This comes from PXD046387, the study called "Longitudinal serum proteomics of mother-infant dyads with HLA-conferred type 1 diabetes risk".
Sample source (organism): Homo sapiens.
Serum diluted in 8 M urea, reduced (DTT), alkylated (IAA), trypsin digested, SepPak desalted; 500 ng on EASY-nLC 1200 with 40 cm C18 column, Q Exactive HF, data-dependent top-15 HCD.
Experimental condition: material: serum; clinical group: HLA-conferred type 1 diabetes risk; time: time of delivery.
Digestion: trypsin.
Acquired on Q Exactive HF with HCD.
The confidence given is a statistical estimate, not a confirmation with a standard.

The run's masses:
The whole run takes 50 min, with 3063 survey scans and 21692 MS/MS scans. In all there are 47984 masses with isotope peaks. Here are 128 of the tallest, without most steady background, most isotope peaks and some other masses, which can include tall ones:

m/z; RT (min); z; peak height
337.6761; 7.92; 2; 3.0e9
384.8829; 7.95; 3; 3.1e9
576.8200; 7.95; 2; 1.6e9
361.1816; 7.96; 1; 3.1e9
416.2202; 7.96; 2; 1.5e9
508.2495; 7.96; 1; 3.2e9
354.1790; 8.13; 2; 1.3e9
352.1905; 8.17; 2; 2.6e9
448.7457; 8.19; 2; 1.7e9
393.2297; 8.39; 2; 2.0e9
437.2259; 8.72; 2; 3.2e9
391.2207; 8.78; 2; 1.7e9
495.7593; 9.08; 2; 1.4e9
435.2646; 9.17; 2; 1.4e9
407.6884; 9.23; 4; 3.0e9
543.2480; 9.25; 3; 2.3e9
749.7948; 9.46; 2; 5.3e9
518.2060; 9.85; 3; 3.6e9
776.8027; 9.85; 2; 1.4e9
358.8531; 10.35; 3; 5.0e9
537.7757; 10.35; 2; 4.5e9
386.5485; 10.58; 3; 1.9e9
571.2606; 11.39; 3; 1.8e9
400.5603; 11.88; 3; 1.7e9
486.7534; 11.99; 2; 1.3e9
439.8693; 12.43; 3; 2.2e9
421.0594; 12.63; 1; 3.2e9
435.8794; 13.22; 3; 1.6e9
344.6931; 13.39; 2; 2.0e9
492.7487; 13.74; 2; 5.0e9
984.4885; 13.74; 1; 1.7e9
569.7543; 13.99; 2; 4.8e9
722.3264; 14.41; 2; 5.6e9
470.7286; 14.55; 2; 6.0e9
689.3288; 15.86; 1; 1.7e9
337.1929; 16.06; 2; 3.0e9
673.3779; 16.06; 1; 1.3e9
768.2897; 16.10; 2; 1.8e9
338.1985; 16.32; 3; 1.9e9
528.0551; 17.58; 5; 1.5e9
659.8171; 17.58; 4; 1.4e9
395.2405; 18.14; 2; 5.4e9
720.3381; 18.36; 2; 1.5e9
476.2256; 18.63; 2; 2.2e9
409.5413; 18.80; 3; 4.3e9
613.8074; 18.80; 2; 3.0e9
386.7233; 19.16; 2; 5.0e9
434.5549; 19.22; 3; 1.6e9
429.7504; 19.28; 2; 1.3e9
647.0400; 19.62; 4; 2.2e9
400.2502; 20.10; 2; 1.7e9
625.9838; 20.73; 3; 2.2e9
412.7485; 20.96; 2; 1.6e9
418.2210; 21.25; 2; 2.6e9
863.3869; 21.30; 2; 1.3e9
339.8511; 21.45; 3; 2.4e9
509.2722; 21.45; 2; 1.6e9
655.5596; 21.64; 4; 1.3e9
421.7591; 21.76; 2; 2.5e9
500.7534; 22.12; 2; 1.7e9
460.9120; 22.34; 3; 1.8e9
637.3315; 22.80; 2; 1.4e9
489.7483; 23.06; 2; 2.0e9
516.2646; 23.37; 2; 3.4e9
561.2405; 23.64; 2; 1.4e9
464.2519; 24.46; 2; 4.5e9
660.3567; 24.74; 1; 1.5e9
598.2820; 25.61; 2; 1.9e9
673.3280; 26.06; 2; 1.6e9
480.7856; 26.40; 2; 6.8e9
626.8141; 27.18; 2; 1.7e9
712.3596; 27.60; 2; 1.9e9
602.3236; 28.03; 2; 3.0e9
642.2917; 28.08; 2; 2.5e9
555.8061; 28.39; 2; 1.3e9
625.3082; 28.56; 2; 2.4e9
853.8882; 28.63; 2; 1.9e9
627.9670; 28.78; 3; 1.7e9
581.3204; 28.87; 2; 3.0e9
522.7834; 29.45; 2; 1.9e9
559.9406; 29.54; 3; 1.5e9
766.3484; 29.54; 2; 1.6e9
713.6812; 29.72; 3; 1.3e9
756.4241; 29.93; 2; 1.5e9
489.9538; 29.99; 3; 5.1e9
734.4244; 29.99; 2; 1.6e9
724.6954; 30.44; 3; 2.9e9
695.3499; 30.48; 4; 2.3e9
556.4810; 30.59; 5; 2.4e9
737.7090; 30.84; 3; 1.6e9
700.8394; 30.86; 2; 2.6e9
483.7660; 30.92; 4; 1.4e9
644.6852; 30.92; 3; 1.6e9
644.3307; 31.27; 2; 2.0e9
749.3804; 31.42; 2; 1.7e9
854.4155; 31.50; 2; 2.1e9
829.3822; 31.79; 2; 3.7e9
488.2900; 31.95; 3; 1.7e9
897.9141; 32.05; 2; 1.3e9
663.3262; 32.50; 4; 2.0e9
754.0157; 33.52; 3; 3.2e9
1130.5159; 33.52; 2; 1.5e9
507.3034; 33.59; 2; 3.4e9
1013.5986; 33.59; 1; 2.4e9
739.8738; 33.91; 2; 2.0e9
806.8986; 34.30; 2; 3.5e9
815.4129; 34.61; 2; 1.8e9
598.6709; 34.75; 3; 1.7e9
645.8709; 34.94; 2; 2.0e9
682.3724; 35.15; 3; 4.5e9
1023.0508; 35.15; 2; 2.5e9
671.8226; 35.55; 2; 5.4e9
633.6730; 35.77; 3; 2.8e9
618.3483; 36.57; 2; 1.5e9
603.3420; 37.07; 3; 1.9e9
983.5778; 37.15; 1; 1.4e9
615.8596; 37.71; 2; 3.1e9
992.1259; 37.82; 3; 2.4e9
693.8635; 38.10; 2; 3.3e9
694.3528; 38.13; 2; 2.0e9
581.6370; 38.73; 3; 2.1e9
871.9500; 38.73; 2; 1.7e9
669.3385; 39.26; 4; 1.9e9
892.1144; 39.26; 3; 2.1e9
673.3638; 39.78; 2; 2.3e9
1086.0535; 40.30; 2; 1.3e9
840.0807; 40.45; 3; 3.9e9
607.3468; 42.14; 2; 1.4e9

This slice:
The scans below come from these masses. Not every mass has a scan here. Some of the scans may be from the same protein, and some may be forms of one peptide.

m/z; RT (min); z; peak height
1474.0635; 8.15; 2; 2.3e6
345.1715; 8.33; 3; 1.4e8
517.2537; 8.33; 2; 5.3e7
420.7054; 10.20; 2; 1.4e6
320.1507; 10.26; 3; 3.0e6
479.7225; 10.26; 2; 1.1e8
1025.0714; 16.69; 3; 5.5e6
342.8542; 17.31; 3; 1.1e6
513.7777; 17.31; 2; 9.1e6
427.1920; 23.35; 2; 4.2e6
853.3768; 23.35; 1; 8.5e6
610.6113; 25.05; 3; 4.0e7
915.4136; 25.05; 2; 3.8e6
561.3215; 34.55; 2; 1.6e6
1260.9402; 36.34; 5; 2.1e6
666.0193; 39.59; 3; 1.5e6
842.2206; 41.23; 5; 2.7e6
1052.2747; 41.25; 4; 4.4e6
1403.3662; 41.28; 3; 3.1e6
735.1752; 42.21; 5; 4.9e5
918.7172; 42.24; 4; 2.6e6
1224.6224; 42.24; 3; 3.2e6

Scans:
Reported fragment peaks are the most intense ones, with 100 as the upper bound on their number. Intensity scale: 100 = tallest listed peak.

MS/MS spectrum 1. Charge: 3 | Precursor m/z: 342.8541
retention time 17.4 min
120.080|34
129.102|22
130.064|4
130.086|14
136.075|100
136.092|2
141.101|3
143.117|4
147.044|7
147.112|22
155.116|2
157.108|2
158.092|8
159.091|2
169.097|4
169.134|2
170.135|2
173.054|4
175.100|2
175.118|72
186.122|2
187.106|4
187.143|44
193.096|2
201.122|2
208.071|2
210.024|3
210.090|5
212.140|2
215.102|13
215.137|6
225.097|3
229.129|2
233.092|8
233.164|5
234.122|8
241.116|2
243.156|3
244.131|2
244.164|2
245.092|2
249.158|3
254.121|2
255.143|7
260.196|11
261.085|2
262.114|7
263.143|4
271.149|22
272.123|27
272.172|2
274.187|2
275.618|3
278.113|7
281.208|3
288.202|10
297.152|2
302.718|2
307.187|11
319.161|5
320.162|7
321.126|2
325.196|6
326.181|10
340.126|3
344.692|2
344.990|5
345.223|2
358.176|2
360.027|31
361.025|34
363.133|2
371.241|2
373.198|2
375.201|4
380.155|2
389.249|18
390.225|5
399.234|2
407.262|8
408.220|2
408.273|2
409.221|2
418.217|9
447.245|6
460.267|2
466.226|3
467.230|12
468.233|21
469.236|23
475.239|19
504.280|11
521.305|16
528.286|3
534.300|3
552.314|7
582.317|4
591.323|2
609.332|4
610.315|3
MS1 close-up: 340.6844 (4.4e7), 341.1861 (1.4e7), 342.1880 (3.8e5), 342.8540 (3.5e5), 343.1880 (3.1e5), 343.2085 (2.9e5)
Peptide: RNFGYTLR
Reliability: confident
Runners-up: none close
Matched peaks: immonium Y = 136.075, y1 = 175.118, immonium F = 120.080, b2 = 271.149, b4 = 475.239, y3 = 389.249, y2 = 288.202, b3 = 418.217, y1-17 = 158.092, y4 = 552.314, a4 = 447.245, a3 = 390.225, y5 = 609.332, y4-18 = 534.300, a2 = 243.156, b2-17 = 254.121, y5-18 = 591.323, y1-18 = 157.108, y3-18^2+ = 186.122, y2-17^2+ = 136.092, y3-18 = 371.241

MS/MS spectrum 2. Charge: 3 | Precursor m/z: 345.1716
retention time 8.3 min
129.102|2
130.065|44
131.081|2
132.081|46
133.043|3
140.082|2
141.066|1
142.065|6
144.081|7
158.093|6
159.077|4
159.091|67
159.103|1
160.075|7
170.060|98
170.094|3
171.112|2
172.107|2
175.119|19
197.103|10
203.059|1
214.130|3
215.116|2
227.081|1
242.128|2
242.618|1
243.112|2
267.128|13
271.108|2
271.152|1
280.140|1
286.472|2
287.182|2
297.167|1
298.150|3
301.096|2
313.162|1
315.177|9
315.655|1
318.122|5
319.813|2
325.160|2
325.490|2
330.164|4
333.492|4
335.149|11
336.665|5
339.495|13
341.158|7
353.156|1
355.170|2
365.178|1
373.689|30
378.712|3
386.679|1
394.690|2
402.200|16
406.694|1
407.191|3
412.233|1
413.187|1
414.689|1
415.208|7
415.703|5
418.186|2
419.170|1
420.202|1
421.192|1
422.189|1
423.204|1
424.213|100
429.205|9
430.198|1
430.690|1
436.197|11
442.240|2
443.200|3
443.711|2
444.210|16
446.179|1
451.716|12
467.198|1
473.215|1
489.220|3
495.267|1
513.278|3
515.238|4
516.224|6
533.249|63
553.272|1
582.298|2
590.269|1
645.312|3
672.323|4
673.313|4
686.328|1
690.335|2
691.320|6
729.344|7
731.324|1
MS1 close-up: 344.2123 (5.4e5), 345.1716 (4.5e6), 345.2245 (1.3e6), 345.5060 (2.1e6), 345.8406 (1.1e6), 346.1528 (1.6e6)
Peptide: WTGRPTC[Carbamidomethyl]R
Reliability: confident
Runners-up: none close
Matched peaks: y7^2+ = 424.213, immonium W = 159.091, y4 = 533.249, y6^2+ = 373.689, y1 = 175.119, prec-17^3+ = 339.495, y4^2+ = 267.128, y3 = 436.197, y2 = 335.149, internal TGR = 315.177, y6-17 = 729.344, y7-18^2+ = 415.208, y1-17 = 158.093, y4-17 = 516.224, y7-17^2+ = 415.703, y2-17 = 318.122, y5-17^2+ = 336.665, internal TG = 159.077, y4-18 = 515.238, y5-17 = 672.323, immonium C(cam) = 133.043, internal GR = 214.130, b4-18^2+ = 242.128, y3-18 = 418.186, internal TG-28 = 131.081, y3-17 = 419.170, b4-17^2+ = 242.618, internal TG-18 = 141.066, y6-17^2+ = 365.178, internal TGR-18 = 297.167, b7-18^2+ = 421.192, b7^2+ = 430.198

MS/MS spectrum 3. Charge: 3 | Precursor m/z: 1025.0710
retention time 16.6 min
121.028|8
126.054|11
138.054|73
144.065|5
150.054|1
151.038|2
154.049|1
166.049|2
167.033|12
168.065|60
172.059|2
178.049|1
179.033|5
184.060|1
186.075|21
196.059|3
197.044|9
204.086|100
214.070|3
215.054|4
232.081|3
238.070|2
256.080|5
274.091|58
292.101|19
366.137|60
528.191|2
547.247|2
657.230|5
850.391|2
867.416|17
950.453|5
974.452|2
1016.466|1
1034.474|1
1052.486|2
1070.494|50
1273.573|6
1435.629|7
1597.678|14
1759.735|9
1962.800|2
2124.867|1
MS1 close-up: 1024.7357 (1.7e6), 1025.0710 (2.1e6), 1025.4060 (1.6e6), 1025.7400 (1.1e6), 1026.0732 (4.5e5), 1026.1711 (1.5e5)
Peptide: unidentified

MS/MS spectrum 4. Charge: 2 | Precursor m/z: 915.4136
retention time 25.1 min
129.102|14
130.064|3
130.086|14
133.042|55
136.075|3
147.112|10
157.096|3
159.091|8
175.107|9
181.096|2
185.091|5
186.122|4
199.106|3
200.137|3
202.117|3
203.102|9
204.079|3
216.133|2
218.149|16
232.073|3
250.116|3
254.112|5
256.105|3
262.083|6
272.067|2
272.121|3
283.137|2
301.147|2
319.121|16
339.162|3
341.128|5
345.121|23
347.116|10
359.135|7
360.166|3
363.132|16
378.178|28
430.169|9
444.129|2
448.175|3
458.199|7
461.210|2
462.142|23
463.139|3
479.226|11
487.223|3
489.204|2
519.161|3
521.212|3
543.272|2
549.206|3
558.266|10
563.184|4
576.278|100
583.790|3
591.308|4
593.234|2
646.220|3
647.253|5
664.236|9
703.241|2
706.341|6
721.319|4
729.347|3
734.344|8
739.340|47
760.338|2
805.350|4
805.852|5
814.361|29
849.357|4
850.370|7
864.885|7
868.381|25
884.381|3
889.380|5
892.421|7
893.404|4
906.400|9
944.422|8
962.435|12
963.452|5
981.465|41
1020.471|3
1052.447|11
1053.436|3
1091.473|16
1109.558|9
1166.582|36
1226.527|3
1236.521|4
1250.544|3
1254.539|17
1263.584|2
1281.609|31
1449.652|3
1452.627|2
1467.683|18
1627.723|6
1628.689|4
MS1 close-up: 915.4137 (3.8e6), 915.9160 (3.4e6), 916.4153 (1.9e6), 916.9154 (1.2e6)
Peptide: TTC[Carbamidomethyl]WDGKLEYPTC[Carbamidomethyl]AK
Reliability: confident
Runners-up: none close
Matched peaks: y5 = 576.278, immonium C(cam) = 133.042, y6 = 739.340, y8 = 981.465, y10 = 1166.582, y11 = 1281.609, y13^2+ = 814.361, y3 = 378.178, y7 = 868.381, b3-18 = 345.121, internal C[Carbamidomethyl]WD = 462.142, y12 = 1467.683, b10 = 1254.539, y2 = 218.149, b9 = 1091.473, internal C[Carbamidomethyl]W-28 = 319.121, b3 = 363.132, y1-18 = 129.102, y1-17 = 130.086, b8 = 962.435, y4 = 479.226, y1 = 147.112, internal C[Carbamidomethyl]W = 347.116, y5-18 = 558.266, b5 = 664.236, a2 = 175.107, y9 = 1109.558, b2 = 203.102, prec-18^2+ = 906.400, b8-18 = 944.422, y12^2+ = 734.344, immonium W = 159.091, internal WDG = 359.135, y7-18 = 850.370, y14^2+ = 864.885, internal TC[Carbamidomethyl] = 262.083, y13 = 1627.723, y8-18 = 963.452, b2-18 = 185.091, y13-17^2+ = 805.852, b7 = 849.357, y13-18^2+ = 805.350, b10-18 = 1236.521, internal GK = 186.122, internal C[Carbamidomethyl]WDG = 519.161, a4 = 521.212, y10^2+ = 583.790, b4 = 549.206, y3-18 = 360.166, immonium Y = 136.075, internal PT = 199.106, internal C[Carbamidomethyl]A-28 = 204.079, b5-18 = 646.220, y2-18 = 200.137, internal C[Carbamidomethyl]A = 232.073, y4-18 = 461.210, b12 = 1452.627, internal PT-18 = 181.096, internal DGK = 301.147, b6-18 = 703.241

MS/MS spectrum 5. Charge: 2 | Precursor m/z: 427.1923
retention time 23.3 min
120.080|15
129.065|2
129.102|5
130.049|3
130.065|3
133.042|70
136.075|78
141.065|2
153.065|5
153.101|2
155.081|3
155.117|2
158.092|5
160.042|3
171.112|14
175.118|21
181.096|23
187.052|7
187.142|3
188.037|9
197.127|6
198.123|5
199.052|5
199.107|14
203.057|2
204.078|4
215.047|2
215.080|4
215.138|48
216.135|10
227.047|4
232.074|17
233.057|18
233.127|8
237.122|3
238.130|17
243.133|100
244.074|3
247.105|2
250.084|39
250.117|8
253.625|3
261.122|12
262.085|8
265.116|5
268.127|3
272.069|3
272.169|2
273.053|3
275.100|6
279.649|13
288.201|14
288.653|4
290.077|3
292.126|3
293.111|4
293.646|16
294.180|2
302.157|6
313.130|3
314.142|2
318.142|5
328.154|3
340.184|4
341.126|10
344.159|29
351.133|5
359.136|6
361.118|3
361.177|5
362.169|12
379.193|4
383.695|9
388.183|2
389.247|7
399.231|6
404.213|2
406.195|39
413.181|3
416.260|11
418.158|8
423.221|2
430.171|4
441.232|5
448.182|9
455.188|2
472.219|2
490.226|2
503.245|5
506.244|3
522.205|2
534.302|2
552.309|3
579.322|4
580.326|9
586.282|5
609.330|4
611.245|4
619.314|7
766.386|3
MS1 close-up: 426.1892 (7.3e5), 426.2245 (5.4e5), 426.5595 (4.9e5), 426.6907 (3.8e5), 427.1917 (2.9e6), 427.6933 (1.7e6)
Peptide: LEYPTC[Carbamidomethyl]A
Reliability: probable
Runners-up: none close
Matched peaks: b2 = 243.133, immonium Y = 136.075, immonium C(cam) = 133.042, a2 = 215.138, b3 = 406.195, y2 = 250.084, internal YPT-18 = 344.159, y2-18 = 232.074, internal YPT = 362.169, internal PTC[Carbamidomethyl]-18 = 341.126, y4 = 448.182, internal PTC[Carbamidomethyl] = 359.136, b4 = 503.245, b5-18 = 586.282, y3 = 351.133, y5 = 611.245, y4-18 = 430.171, b3-18 = 388.183

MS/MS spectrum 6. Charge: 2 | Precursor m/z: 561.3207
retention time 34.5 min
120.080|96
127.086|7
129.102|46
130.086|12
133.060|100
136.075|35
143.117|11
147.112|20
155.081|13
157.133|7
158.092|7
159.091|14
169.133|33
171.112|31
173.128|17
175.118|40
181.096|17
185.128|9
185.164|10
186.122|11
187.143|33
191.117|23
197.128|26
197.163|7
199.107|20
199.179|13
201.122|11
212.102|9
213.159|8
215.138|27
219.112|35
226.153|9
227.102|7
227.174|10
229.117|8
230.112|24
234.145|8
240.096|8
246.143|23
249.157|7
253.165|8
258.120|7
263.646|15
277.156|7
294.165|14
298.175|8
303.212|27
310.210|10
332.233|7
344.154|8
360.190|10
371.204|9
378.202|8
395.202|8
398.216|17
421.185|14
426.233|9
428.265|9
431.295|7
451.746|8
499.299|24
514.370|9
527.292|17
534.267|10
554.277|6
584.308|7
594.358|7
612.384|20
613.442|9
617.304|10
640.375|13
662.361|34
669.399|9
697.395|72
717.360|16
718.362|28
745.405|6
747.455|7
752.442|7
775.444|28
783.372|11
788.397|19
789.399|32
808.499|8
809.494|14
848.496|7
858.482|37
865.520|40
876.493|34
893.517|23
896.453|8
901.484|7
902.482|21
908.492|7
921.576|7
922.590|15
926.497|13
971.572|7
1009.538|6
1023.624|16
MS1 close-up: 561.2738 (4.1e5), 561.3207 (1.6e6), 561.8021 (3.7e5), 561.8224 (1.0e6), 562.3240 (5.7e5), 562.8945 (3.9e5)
Peptide: KLWAYLTIN
Reliability: confident
Runners-up: none close
Matched peaks: y1 = 133.060, b7-18 = 858.482, immonium Y = 136.075, b7 = 876.493, b5 = 662.361, b6 = 775.444, b4 = 499.299, y2 = 246.143, immonium W = 159.091, internal WAY = 421.185, internal LWAY = 534.267, internal YLT-18 = 360.190, b3 = 428.265, internal LWA = 371.204, y2-17 = 229.117, internal YLT = 378.202, a6 = 747.455, a7 = 848.496, b8-18 = 971.572

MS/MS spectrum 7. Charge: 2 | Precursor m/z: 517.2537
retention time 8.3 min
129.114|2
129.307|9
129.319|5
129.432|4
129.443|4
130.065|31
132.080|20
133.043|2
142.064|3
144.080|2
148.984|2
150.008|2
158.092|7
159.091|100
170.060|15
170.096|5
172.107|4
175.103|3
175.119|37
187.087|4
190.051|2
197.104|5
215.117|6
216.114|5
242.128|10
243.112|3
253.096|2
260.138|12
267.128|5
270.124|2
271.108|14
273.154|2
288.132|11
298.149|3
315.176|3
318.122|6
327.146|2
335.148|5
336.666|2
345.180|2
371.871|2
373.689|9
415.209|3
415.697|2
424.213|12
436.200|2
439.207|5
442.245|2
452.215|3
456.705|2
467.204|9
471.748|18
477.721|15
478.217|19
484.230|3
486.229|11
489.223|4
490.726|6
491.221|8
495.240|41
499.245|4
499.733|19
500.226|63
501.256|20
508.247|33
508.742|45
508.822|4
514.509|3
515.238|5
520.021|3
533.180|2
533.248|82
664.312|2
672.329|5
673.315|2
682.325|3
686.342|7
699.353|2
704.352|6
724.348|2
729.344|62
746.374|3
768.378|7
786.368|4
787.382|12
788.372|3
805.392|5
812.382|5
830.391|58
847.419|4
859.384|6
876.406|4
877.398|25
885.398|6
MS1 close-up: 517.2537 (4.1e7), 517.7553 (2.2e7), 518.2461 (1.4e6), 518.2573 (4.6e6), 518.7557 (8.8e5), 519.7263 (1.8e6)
Same neutral mass as scan 2, at another charge and at about the same time. Recurring here: scan 2's y1, y2, y3, y4, y4^2+, y6^2+ and y7^2+.
Peptide: WTGRPTC[Carbamidomethyl]R
Reliability: confident
Runners-up: none close
Matched peaks: immonium W = 159.091, y4 = 533.248, y6-17 = 729.344, y7-17 = 830.391, prec-17^2+ = 508.742, y1 = 175.119, prec-18^2+ = 508.247, b4 = 501.256, y7^2+ = 424.213, a2 = 260.138, b2 = 288.132, b4-18^2+ = 242.128, y6^2+ = 373.689, y1-17 = 158.092, y2-17 = 318.122, b7 = 859.384, y2 = 335.148, y4^2+ = 267.128, y4-18 = 515.238, y5-17 = 672.329, y7 = 847.419, y6 = 746.374, b4-17 = 484.230, b6-17 = 682.325, y7-18^2+ = 415.209, internal TGR = 315.176, b3-18 = 327.146, b6 = 699.353, y5-17^2+ = 336.666, y3 = 436.200, y7-17^2+ = 415.697, y5^2+ = 345.180, immonium R = 129.114, immonium C(cam) = 133.043, b2-18 = 270.124

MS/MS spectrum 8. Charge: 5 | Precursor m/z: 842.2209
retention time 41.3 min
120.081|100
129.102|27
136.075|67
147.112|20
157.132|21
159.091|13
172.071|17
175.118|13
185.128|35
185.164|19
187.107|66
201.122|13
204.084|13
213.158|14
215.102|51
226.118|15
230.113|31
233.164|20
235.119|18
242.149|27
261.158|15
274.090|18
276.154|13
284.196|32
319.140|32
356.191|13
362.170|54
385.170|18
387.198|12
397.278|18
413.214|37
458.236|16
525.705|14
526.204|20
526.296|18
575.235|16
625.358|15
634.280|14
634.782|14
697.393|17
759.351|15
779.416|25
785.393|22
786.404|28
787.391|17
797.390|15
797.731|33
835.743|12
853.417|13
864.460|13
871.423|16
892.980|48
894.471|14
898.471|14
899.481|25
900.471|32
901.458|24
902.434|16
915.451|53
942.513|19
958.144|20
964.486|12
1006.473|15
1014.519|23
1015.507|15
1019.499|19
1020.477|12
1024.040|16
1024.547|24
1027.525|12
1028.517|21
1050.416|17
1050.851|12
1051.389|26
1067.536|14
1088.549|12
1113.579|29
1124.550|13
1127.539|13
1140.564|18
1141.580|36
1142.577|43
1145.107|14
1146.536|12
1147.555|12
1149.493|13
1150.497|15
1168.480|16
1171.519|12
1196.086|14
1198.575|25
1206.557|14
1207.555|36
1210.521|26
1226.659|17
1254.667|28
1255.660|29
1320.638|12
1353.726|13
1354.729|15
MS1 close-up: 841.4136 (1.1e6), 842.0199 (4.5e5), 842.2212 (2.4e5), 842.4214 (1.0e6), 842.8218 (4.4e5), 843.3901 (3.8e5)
Peptide: GNFLAANDQELDC[Carbamidomethyl]DILQLEYVGGISMLIVVPHKMSGMK at M+1
Reliability: probable
Runners-up: none close
Matched peaks: immonium F = 120.081, immonium Y = 136.075, y8 = 915.451, y17^2+ = 892.980, b3 = 319.140, y10 = 1113.579, y1-18 = 129.102, y14^2+ = 779.416, y19^2+ 13C = 1024.547, y9 = 1014.519, y1 = 147.112, y18^2+ = 942.513, b2 = 172.071, y11 = 1226.659, y8^2+ = 458.236, y19^2+ = 1024.040, y21^2+ = 1145.107, y16^2+ = 864.460

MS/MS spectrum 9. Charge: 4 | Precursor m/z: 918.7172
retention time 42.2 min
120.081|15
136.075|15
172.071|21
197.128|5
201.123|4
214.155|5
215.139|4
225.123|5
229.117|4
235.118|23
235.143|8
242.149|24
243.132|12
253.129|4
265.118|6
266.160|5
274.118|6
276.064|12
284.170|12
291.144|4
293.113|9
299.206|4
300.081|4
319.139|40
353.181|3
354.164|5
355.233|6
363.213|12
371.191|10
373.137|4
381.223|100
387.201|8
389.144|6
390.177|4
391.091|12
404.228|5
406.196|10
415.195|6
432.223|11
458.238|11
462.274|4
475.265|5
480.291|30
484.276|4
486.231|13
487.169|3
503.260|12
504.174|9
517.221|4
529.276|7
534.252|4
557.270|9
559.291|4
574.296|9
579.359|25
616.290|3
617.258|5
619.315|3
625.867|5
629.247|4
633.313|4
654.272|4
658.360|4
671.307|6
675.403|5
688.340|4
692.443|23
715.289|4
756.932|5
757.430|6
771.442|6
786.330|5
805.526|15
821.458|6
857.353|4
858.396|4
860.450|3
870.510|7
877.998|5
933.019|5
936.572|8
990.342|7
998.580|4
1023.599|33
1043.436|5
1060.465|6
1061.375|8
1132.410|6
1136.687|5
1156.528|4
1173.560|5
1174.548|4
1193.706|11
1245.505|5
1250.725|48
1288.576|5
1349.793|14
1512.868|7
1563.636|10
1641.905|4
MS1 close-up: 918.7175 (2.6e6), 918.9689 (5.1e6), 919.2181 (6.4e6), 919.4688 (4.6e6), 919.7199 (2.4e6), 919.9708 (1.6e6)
Peptide: GNFLAANDQELDC[Carbamidomethyl]DILQLEYVGGISMLIVVPHK
Reliability: confident
Runners-up: none close
Matched peaks: y3 = 381.223, y12 = 1250.725, b3 = 319.139, y9 = 1023.599, y4 = 480.291, y5 = 579.359, internal LQ = 242.149, internal PH = 235.118, y6 = 692.443, b2 = 172.071, immonium Y = 136.075, immonium F = 120.081, y7 = 805.526, y13 = 1349.793, b5-17 = 486.231, y2 = 284.170, internal DC[Carbamidomethyl]D = 391.091, b5 = 503.260, y3-18 = 363.213, internal EL = 243.132, internal DC[Carbamidomethyl] = 276.064, y11 = 1193.706, b4 = 432.223, b14 = 1563.636, internal QEL = 371.191, internal LEY = 406.196, internal LDC[Carbamidomethyl]D = 504.174, b6-17 = 557.270, b6 = 574.296, internal EY = 293.113, y8 = 936.572, y14 = 1512.868, b7-17 = 671.307, y14^2+ 13C = 757.430, b10 = 1060.465, y15^2+ = 821.458, b4-17 = 415.195, internal ILQ = 355.233, internal EY-28 = 265.118, a5 = 475.265, b11 = 1173.560, internal EL-18 = 225.123, y13^2+ = 675.403, y17-18^2+ = 933.019, y2-18 = 266.160, a4 = 404.228, y12^2+ = 625.867, b10-17 = 1043.436, y14^2+ = 756.932, internal LQ-28 = 214.155, internal VP = 197.128, y16^2+ = 877.998, b12 = 1288.576, y10 = 1136.687, a3 = 291.144, b11-17 = 1156.528, internal IS = 201.123, b7 = 688.340, internal LQLE = 484.276, internal LD = 229.117, y15 = 1641.905, internal EL-28 = 215.139, internal QLEY = 534.252, internal DQE = 373.137, internal QEL-18 = 353.181

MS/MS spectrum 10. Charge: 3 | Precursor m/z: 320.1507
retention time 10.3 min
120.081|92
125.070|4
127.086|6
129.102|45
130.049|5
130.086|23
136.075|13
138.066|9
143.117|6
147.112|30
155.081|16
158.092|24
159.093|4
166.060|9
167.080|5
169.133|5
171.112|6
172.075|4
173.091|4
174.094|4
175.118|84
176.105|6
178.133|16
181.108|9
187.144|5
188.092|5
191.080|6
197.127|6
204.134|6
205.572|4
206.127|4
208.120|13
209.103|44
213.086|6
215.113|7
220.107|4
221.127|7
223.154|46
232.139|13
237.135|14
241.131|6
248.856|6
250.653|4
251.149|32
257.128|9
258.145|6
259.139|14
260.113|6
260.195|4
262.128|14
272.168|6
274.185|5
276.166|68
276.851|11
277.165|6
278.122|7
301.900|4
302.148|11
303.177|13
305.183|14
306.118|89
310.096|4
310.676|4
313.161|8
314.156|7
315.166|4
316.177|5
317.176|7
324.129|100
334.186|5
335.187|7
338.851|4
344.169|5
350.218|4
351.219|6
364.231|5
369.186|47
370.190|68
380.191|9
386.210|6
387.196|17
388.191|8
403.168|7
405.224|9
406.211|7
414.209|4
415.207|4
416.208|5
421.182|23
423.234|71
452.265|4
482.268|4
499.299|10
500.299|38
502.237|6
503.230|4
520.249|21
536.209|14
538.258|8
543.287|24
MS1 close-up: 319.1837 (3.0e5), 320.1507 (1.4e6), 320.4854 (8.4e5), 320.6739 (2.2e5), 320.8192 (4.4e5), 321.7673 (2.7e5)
Peptide: HADPDFTR
Reliability: confident
Runners-up: none close
Matched peaks: b3 = 324.129, immonium F = 120.081, b3-18 = 306.118, y1 = 175.118, y3 = 423.234, y2 = 276.166, b2 = 209.103, y1-17 = 158.092, b4 = 421.182, y4-18 = 520.249, b5 = 536.209, y2-17 = 259.139, a2 = 181.108, y3-18 = 405.224, y4 = 538.258, b4-18 = 403.168, y3-17 = 406.211, internal DP = 213.086, y1-17 13C = 159.093

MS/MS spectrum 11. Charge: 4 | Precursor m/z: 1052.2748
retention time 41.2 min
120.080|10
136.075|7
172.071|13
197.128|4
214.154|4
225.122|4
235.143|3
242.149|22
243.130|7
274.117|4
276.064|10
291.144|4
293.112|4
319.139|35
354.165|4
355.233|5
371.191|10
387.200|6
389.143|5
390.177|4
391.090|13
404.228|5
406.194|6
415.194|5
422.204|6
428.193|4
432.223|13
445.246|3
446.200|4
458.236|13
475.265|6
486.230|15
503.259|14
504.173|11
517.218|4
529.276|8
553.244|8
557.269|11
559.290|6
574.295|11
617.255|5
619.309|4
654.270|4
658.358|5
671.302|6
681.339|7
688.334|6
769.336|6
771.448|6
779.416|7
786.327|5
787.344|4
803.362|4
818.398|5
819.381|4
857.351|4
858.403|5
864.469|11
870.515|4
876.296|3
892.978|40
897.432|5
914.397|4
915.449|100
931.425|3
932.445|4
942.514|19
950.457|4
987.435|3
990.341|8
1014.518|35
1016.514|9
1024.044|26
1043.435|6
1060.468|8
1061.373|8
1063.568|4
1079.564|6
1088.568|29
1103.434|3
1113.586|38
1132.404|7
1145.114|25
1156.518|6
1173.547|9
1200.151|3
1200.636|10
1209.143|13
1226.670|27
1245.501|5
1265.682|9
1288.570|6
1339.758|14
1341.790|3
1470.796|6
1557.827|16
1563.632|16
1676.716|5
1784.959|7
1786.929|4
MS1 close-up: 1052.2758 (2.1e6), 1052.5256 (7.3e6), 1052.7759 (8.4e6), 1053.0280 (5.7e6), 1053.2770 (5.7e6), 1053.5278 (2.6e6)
Relative to scan 9, this peptide measures about 534.23 Da heavier. The peaks in common include that scan's b4, b5, b6, b7, b10, b11, b12 and b14. Shifted by that mass: that scan's y2 to 818.398 (y7 here), y3 to 915.449 (y8 here), y4 to 1014.518 (y9 here), y5 to 1113.586 (y10 here), y6 to 1226.670 (y11 here).
Peptide: GNFLAANDQELDC[Carbamidomethyl]DILQLEYVGGISMLIVVPHKMSGMK
Reliability: confident
Runners-up: none close
Matched peaks: y8 = 915.449, y17^2+ = 892.978, y10 = 1113.586, b3 = 319.139, y9 = 1014.518, y20^2+ = 1088.568, y11 = 1226.670, y19^2+ = 1024.044, y21^2+ = 1145.114, internal LQ = 242.149, y18^2+ = 942.514, b14 = 1563.632, y14 = 1557.827, b5-17 = 486.230, b5 = 503.259, y12 = 1339.758, y22^2+ = 1209.143, b2 = 172.071, b4 = 432.223, internal DC[Carbamidomethyl]D = 391.090, b6-17 = 557.269, b6 = 574.295, y16^2+ = 864.469, internal LDC[Carbamidomethyl]D = 504.173, immonium F = 120.080, internal QEL = 371.191, internal DC[Carbamidomethyl] = 276.064, y23^2+ = 1265.682, b11 = 1173.547, b10 = 1060.468, y5 = 553.244, y6 = 681.339, y17 = 1784.959, y14^2+ = 779.416, immonium Y = 136.075, y13 = 1470.796, b11-17 = 1156.518, b10-17 = 1043.435, y4 = 422.204, a5 = 475.265, b12 = 1288.570, b7 = 688.334, internal LEY = 406.194, y20-18^2+ = 1079.564, b15 = 1676.716, internal ILQ = 355.233, y7 = 818.398, y8-18 = 897.432, a4 = 404.228, b4-17 = 415.194, internal LQ-28 = 214.154, b8 = 803.362, internal EY = 293.112, b9-17 = 914.397, a3 = 291.144, internal VP = 197.128, internal ISML = 445.246, b9 = 931.425

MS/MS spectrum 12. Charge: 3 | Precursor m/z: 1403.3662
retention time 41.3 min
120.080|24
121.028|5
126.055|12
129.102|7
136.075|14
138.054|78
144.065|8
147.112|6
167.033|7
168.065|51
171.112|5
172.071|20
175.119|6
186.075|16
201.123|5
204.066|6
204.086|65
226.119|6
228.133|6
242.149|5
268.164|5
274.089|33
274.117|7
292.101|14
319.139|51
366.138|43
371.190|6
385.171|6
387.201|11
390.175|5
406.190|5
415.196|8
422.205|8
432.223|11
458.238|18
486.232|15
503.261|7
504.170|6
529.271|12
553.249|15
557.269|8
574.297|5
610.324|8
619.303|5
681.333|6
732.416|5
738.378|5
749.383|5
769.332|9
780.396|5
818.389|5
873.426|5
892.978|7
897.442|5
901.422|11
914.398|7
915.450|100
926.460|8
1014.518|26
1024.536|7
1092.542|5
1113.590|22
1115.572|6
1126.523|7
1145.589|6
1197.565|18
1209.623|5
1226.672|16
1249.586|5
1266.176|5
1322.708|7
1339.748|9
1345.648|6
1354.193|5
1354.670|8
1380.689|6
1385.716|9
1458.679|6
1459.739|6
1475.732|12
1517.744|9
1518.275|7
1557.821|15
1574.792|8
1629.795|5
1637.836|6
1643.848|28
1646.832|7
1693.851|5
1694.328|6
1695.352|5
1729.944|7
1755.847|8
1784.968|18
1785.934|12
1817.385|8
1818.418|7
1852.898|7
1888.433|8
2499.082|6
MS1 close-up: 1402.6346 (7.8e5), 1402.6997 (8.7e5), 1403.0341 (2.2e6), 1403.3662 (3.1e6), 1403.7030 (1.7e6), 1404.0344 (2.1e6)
Peptide: GNFLAANDQELDC[Carbamidomethyl]DILQ[Deamidated]LEYVGGISMLIVVPHKMSGMK at M+1
Reliability: likely
Runners-up: none close
Matched peaks: y8 = 915.450, b3 = 319.139, y9 = 1014.518, immonium F = 120.080, y10 = 1113.590, b2 = 172.071, y8^2+ = 458.238, y17 = 1784.968, y11 = 1226.672, y5 = 553.249, y14 = 1557.821, b5-17 = 486.232, immonium Y = 136.075, b4 = 432.223, y12 = 1339.748, y27^2+ = 1517.744, y34^2+ = 1888.433, b6-17 = 557.269, y32^2+ = 1817.385, b4-17 = 415.196, y4 = 422.205, y24^2+ = 1322.708, y1-18 = 129.102, y33^2+ = 1852.898, b5 = 503.261, y17^2+ = 892.978, b9-17 = 914.398, y6 = 681.333, internal GGI = 228.133, y30-17^2+ = 1694.328, internal QEL = 371.190, y1 = 147.112, b6 = 574.297, y30-18^2+ = 1693.851, internal GI = 171.112, y29-18^2+ = 1629.795, y7 = 818.389, y22^2+ = 1209.623, y23^2+ = 1266.176, y8-18 = 897.442, internal IS = 201.123

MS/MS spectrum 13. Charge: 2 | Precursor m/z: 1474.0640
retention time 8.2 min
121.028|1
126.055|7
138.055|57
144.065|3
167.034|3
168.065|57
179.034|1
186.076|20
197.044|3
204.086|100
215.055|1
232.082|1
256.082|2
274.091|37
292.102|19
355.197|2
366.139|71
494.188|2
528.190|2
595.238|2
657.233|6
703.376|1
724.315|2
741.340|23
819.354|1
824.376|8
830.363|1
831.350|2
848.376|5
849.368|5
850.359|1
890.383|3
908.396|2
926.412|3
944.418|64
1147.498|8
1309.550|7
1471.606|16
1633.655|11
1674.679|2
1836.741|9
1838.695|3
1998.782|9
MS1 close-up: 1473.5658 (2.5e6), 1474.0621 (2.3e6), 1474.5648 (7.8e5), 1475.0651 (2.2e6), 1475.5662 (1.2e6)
Peptide: no reliable match

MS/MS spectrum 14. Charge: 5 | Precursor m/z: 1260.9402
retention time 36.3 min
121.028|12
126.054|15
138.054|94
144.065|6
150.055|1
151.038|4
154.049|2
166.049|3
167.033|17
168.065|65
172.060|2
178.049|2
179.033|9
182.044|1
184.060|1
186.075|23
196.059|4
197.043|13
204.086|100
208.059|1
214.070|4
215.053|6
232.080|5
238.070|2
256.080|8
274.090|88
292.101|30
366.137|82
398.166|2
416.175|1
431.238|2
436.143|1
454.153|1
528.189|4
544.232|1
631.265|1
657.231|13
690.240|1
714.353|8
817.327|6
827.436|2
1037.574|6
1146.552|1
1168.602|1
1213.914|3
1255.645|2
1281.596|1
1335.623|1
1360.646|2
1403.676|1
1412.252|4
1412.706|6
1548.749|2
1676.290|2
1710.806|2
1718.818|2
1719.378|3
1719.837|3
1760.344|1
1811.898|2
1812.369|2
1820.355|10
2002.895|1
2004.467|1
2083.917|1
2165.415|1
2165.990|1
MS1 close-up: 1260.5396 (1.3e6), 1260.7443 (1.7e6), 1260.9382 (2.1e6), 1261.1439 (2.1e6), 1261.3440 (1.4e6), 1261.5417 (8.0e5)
Peptide: GGETAQSADPQWEQLNNKNLSMPLLPADFHK with an N-glycan of about 2864 Da, composition not settled
Reliability: probable
Runners-up: none close
Matched peaks: HexNAc = 204.086, HexNAc fragment = 138.054, HexHexNAc = 366.137, HexNAc-2H2O = 168.065, HexNAc-H2O = 186.075, Y1^2+ = 1820.355, y6 = 714.353, y9 = 1037.574, b9 = 817.327, HexNAc fragment = 144.065, Hex2HexNAc = 528.189, Y1^3+ = 1213.914, Y0^2+ = 1718.818, y3 = 431.238, y11 = 1255.645, y7 = 827.436, b5-18 = 398.166, b5 = 416.175, b6 = 544.232, Y3^3+ = 1335.623, Y2^3+ = 1281.596, y10 = 1168.602, b7 = 631.265

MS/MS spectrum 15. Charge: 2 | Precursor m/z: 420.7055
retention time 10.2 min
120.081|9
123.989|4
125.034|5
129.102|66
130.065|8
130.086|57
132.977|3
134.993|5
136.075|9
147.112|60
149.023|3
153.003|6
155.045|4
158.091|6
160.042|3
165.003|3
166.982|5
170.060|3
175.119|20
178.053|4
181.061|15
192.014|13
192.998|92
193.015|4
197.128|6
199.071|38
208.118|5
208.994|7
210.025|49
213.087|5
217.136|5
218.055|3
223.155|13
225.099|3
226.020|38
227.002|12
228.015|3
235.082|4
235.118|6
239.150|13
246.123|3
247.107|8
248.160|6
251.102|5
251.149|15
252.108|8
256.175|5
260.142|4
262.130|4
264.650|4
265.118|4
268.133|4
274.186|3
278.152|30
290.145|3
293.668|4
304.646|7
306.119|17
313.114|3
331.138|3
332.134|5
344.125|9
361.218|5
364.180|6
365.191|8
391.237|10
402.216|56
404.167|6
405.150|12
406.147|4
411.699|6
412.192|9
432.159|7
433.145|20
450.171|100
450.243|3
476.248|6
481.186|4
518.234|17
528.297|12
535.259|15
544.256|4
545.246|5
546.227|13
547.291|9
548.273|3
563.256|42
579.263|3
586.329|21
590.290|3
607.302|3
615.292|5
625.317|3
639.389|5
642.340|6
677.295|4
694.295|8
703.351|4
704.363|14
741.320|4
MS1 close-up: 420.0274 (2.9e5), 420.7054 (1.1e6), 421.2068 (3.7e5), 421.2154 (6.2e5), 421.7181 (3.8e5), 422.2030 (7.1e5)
Peptide: TN[Ammonia-loss]NHIMK
Reliability: likely
Runners-up: none close
Matched peaks: b4 = 450.171, y1-18 = 129.102, y1 = 147.112, y1-17 = 130.086, b5 = 563.256, b2 = 199.071, y2 = 278.152, b4-17 = 433.145, a5 = 535.259, b2-18 = 181.061, b5-17 = 546.227, y4 = 528.297, y3 = 391.237, prec-17^2+ = 412.192, internal NHI = 365.191, b6 = 694.295, b4-18 = 432.159, y5 = 642.340, prec-18^2+ = 411.699, b5-18 = 545.246, y2-18 = 260.142, y4^2+ = 264.650, b3 = 313.114, y5-17 = 625.317

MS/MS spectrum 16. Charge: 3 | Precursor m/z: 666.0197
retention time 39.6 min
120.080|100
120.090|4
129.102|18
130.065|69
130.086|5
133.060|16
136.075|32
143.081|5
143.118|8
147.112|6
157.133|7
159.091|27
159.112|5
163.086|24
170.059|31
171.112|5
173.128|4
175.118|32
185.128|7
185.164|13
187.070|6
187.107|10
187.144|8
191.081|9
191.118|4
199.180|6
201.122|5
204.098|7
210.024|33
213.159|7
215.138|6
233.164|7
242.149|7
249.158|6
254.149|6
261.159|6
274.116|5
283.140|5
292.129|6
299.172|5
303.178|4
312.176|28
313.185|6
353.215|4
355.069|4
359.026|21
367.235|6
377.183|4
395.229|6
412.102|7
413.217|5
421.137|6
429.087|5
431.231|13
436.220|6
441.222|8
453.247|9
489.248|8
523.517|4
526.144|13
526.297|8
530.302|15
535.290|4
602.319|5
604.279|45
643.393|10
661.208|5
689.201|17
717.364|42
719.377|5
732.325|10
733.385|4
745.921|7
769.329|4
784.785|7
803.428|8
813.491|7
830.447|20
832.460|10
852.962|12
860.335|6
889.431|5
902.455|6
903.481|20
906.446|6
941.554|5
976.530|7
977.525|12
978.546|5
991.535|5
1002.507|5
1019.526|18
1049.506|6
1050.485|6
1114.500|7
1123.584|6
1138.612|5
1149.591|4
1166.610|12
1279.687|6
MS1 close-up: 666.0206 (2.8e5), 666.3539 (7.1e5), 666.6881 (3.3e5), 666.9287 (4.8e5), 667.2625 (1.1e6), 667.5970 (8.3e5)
Peptide: [Carbamyl]-FTVDRPFLFLIYEHR
Reliability: probable
Runners-up: none close
Matched peaks: immonium F = 120.080, y4 = 604.279, y5 = 717.364, y1 = 175.118, immonium Y = 136.075, y2 = 312.176, a1 = 163.086, y14^2+ = 903.481, y6 = 830.447, b8 = 1019.526, y7 = 977.525, y13^2+ = 852.962, b9 = 1166.610, b1 = 191.081, y12^2+ = 803.428, y3 = 441.222, internal FL-28 = 233.164, y11^2+ = 745.921, b10 = 1279.687, internal FL = 261.159, b14-18^2+ = 902.455, b7 = 906.446, b2 = 292.129, a8 = 991.535, b7-17 = 889.431, internal TV = 201.122, b2-18 = 274.116, b8-17 = 1002.507, internal TV-28 = 173.128

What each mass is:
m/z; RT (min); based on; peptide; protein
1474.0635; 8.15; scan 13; unlabelled; -
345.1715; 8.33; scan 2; WTGRPTC[Carbamidomethyl]R; CFH
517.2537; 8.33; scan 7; WTGRPTC[Carbamidomethyl]R; CFH
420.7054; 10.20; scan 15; TN[Ammonia-loss]NHIMK (uncertain); SERPIND1, if the peptide is right
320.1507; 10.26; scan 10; HADPDFTR; ITIH2
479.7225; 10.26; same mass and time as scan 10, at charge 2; HADPDFTR; ITIH2
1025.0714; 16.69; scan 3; unlabelled; -
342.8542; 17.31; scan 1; RNFGYTLR; SERPIND1
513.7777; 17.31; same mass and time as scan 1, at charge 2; RNFGYTLR; SERPIND1
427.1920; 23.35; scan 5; LEYPTC[Carbamidomethyl]A; CFH (or a close relative)
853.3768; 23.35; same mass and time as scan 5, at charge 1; LEYPTC[Carbamidomethyl]A; CFH (or a close relative)
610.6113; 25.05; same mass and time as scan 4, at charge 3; TTC[Carbamidomethyl]WDGKLEYPTC[Carbamidomethyl]AK; CFH (or a close relative)
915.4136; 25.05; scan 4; TTC[Carbamidomethyl]WDGKLEYPTC[Carbamidomethyl]AK; CFH (or a close relative)
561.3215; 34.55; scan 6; KLWAYLTIN; ITIH2
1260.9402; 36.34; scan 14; GGETAQSADPQWEQLNNKNLSMPLLPADFHK plus an N-glycan near 2864 Da; its composition is open; SERPIND1
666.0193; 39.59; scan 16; [Carbamyl]-FTVDRPFLFLIYEHR; SERPIND1
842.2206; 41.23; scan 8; GNFLAANDQELDC[Carbamidomethyl]DILQLEYVGGISMLIVVPHKMSGMK at M+1; SERPIND1
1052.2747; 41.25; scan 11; GNFLAANDQELDC[Carbamidomethyl]DILQLEYVGGISMLIVVPHKMSGMK; SERPIND1
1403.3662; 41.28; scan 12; GNFLAANDQELDC[Carbamidomethyl]DILQ[Deamidated]LEYVGGISMLIVVPHKMSGMK at M+1 (uncertain); SERPIND1, if the peptide is right
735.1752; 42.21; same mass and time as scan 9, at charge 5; GNFLAANDQELDC[Carbamidomethyl]DILQLEYVGGISMLIVVPHK; SERPIND1
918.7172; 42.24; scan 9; GNFLAANDQELDC[Carbamidomethyl]DILQLEYVGGISMLIVVPHK; SERPIND1
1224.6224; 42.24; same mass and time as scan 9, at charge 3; GNFLAANDQELDC[Carbamidomethyl]DILQLEYVGGISMLIVVPHK; SERPIND1

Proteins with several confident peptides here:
- Scans 1, 8, 9, 11, 14 and 16: 5 peptides of Heparin cofactor 2 (SERPIND1, P05546). These scans cover residues 31-61, 212-219, 330-367 and 469-483 of its 499 residues. Scans 12 and 15 may belong here too.
- Scans 2, 4, 5 and 7: 3 peptides of Complement factor H (CFH, P08603). These scans cover residues 1037-1044 and 1216-1230 of its 1231 residues. 2 of the peptides could also come from a close relative.
- Scans 6 and 10: 2 peptides of Inter-alpha-trypsin inhibitor heavy chain H2 (ITIH2, P19823). These scans cover residues 574-590 of its 946 residues.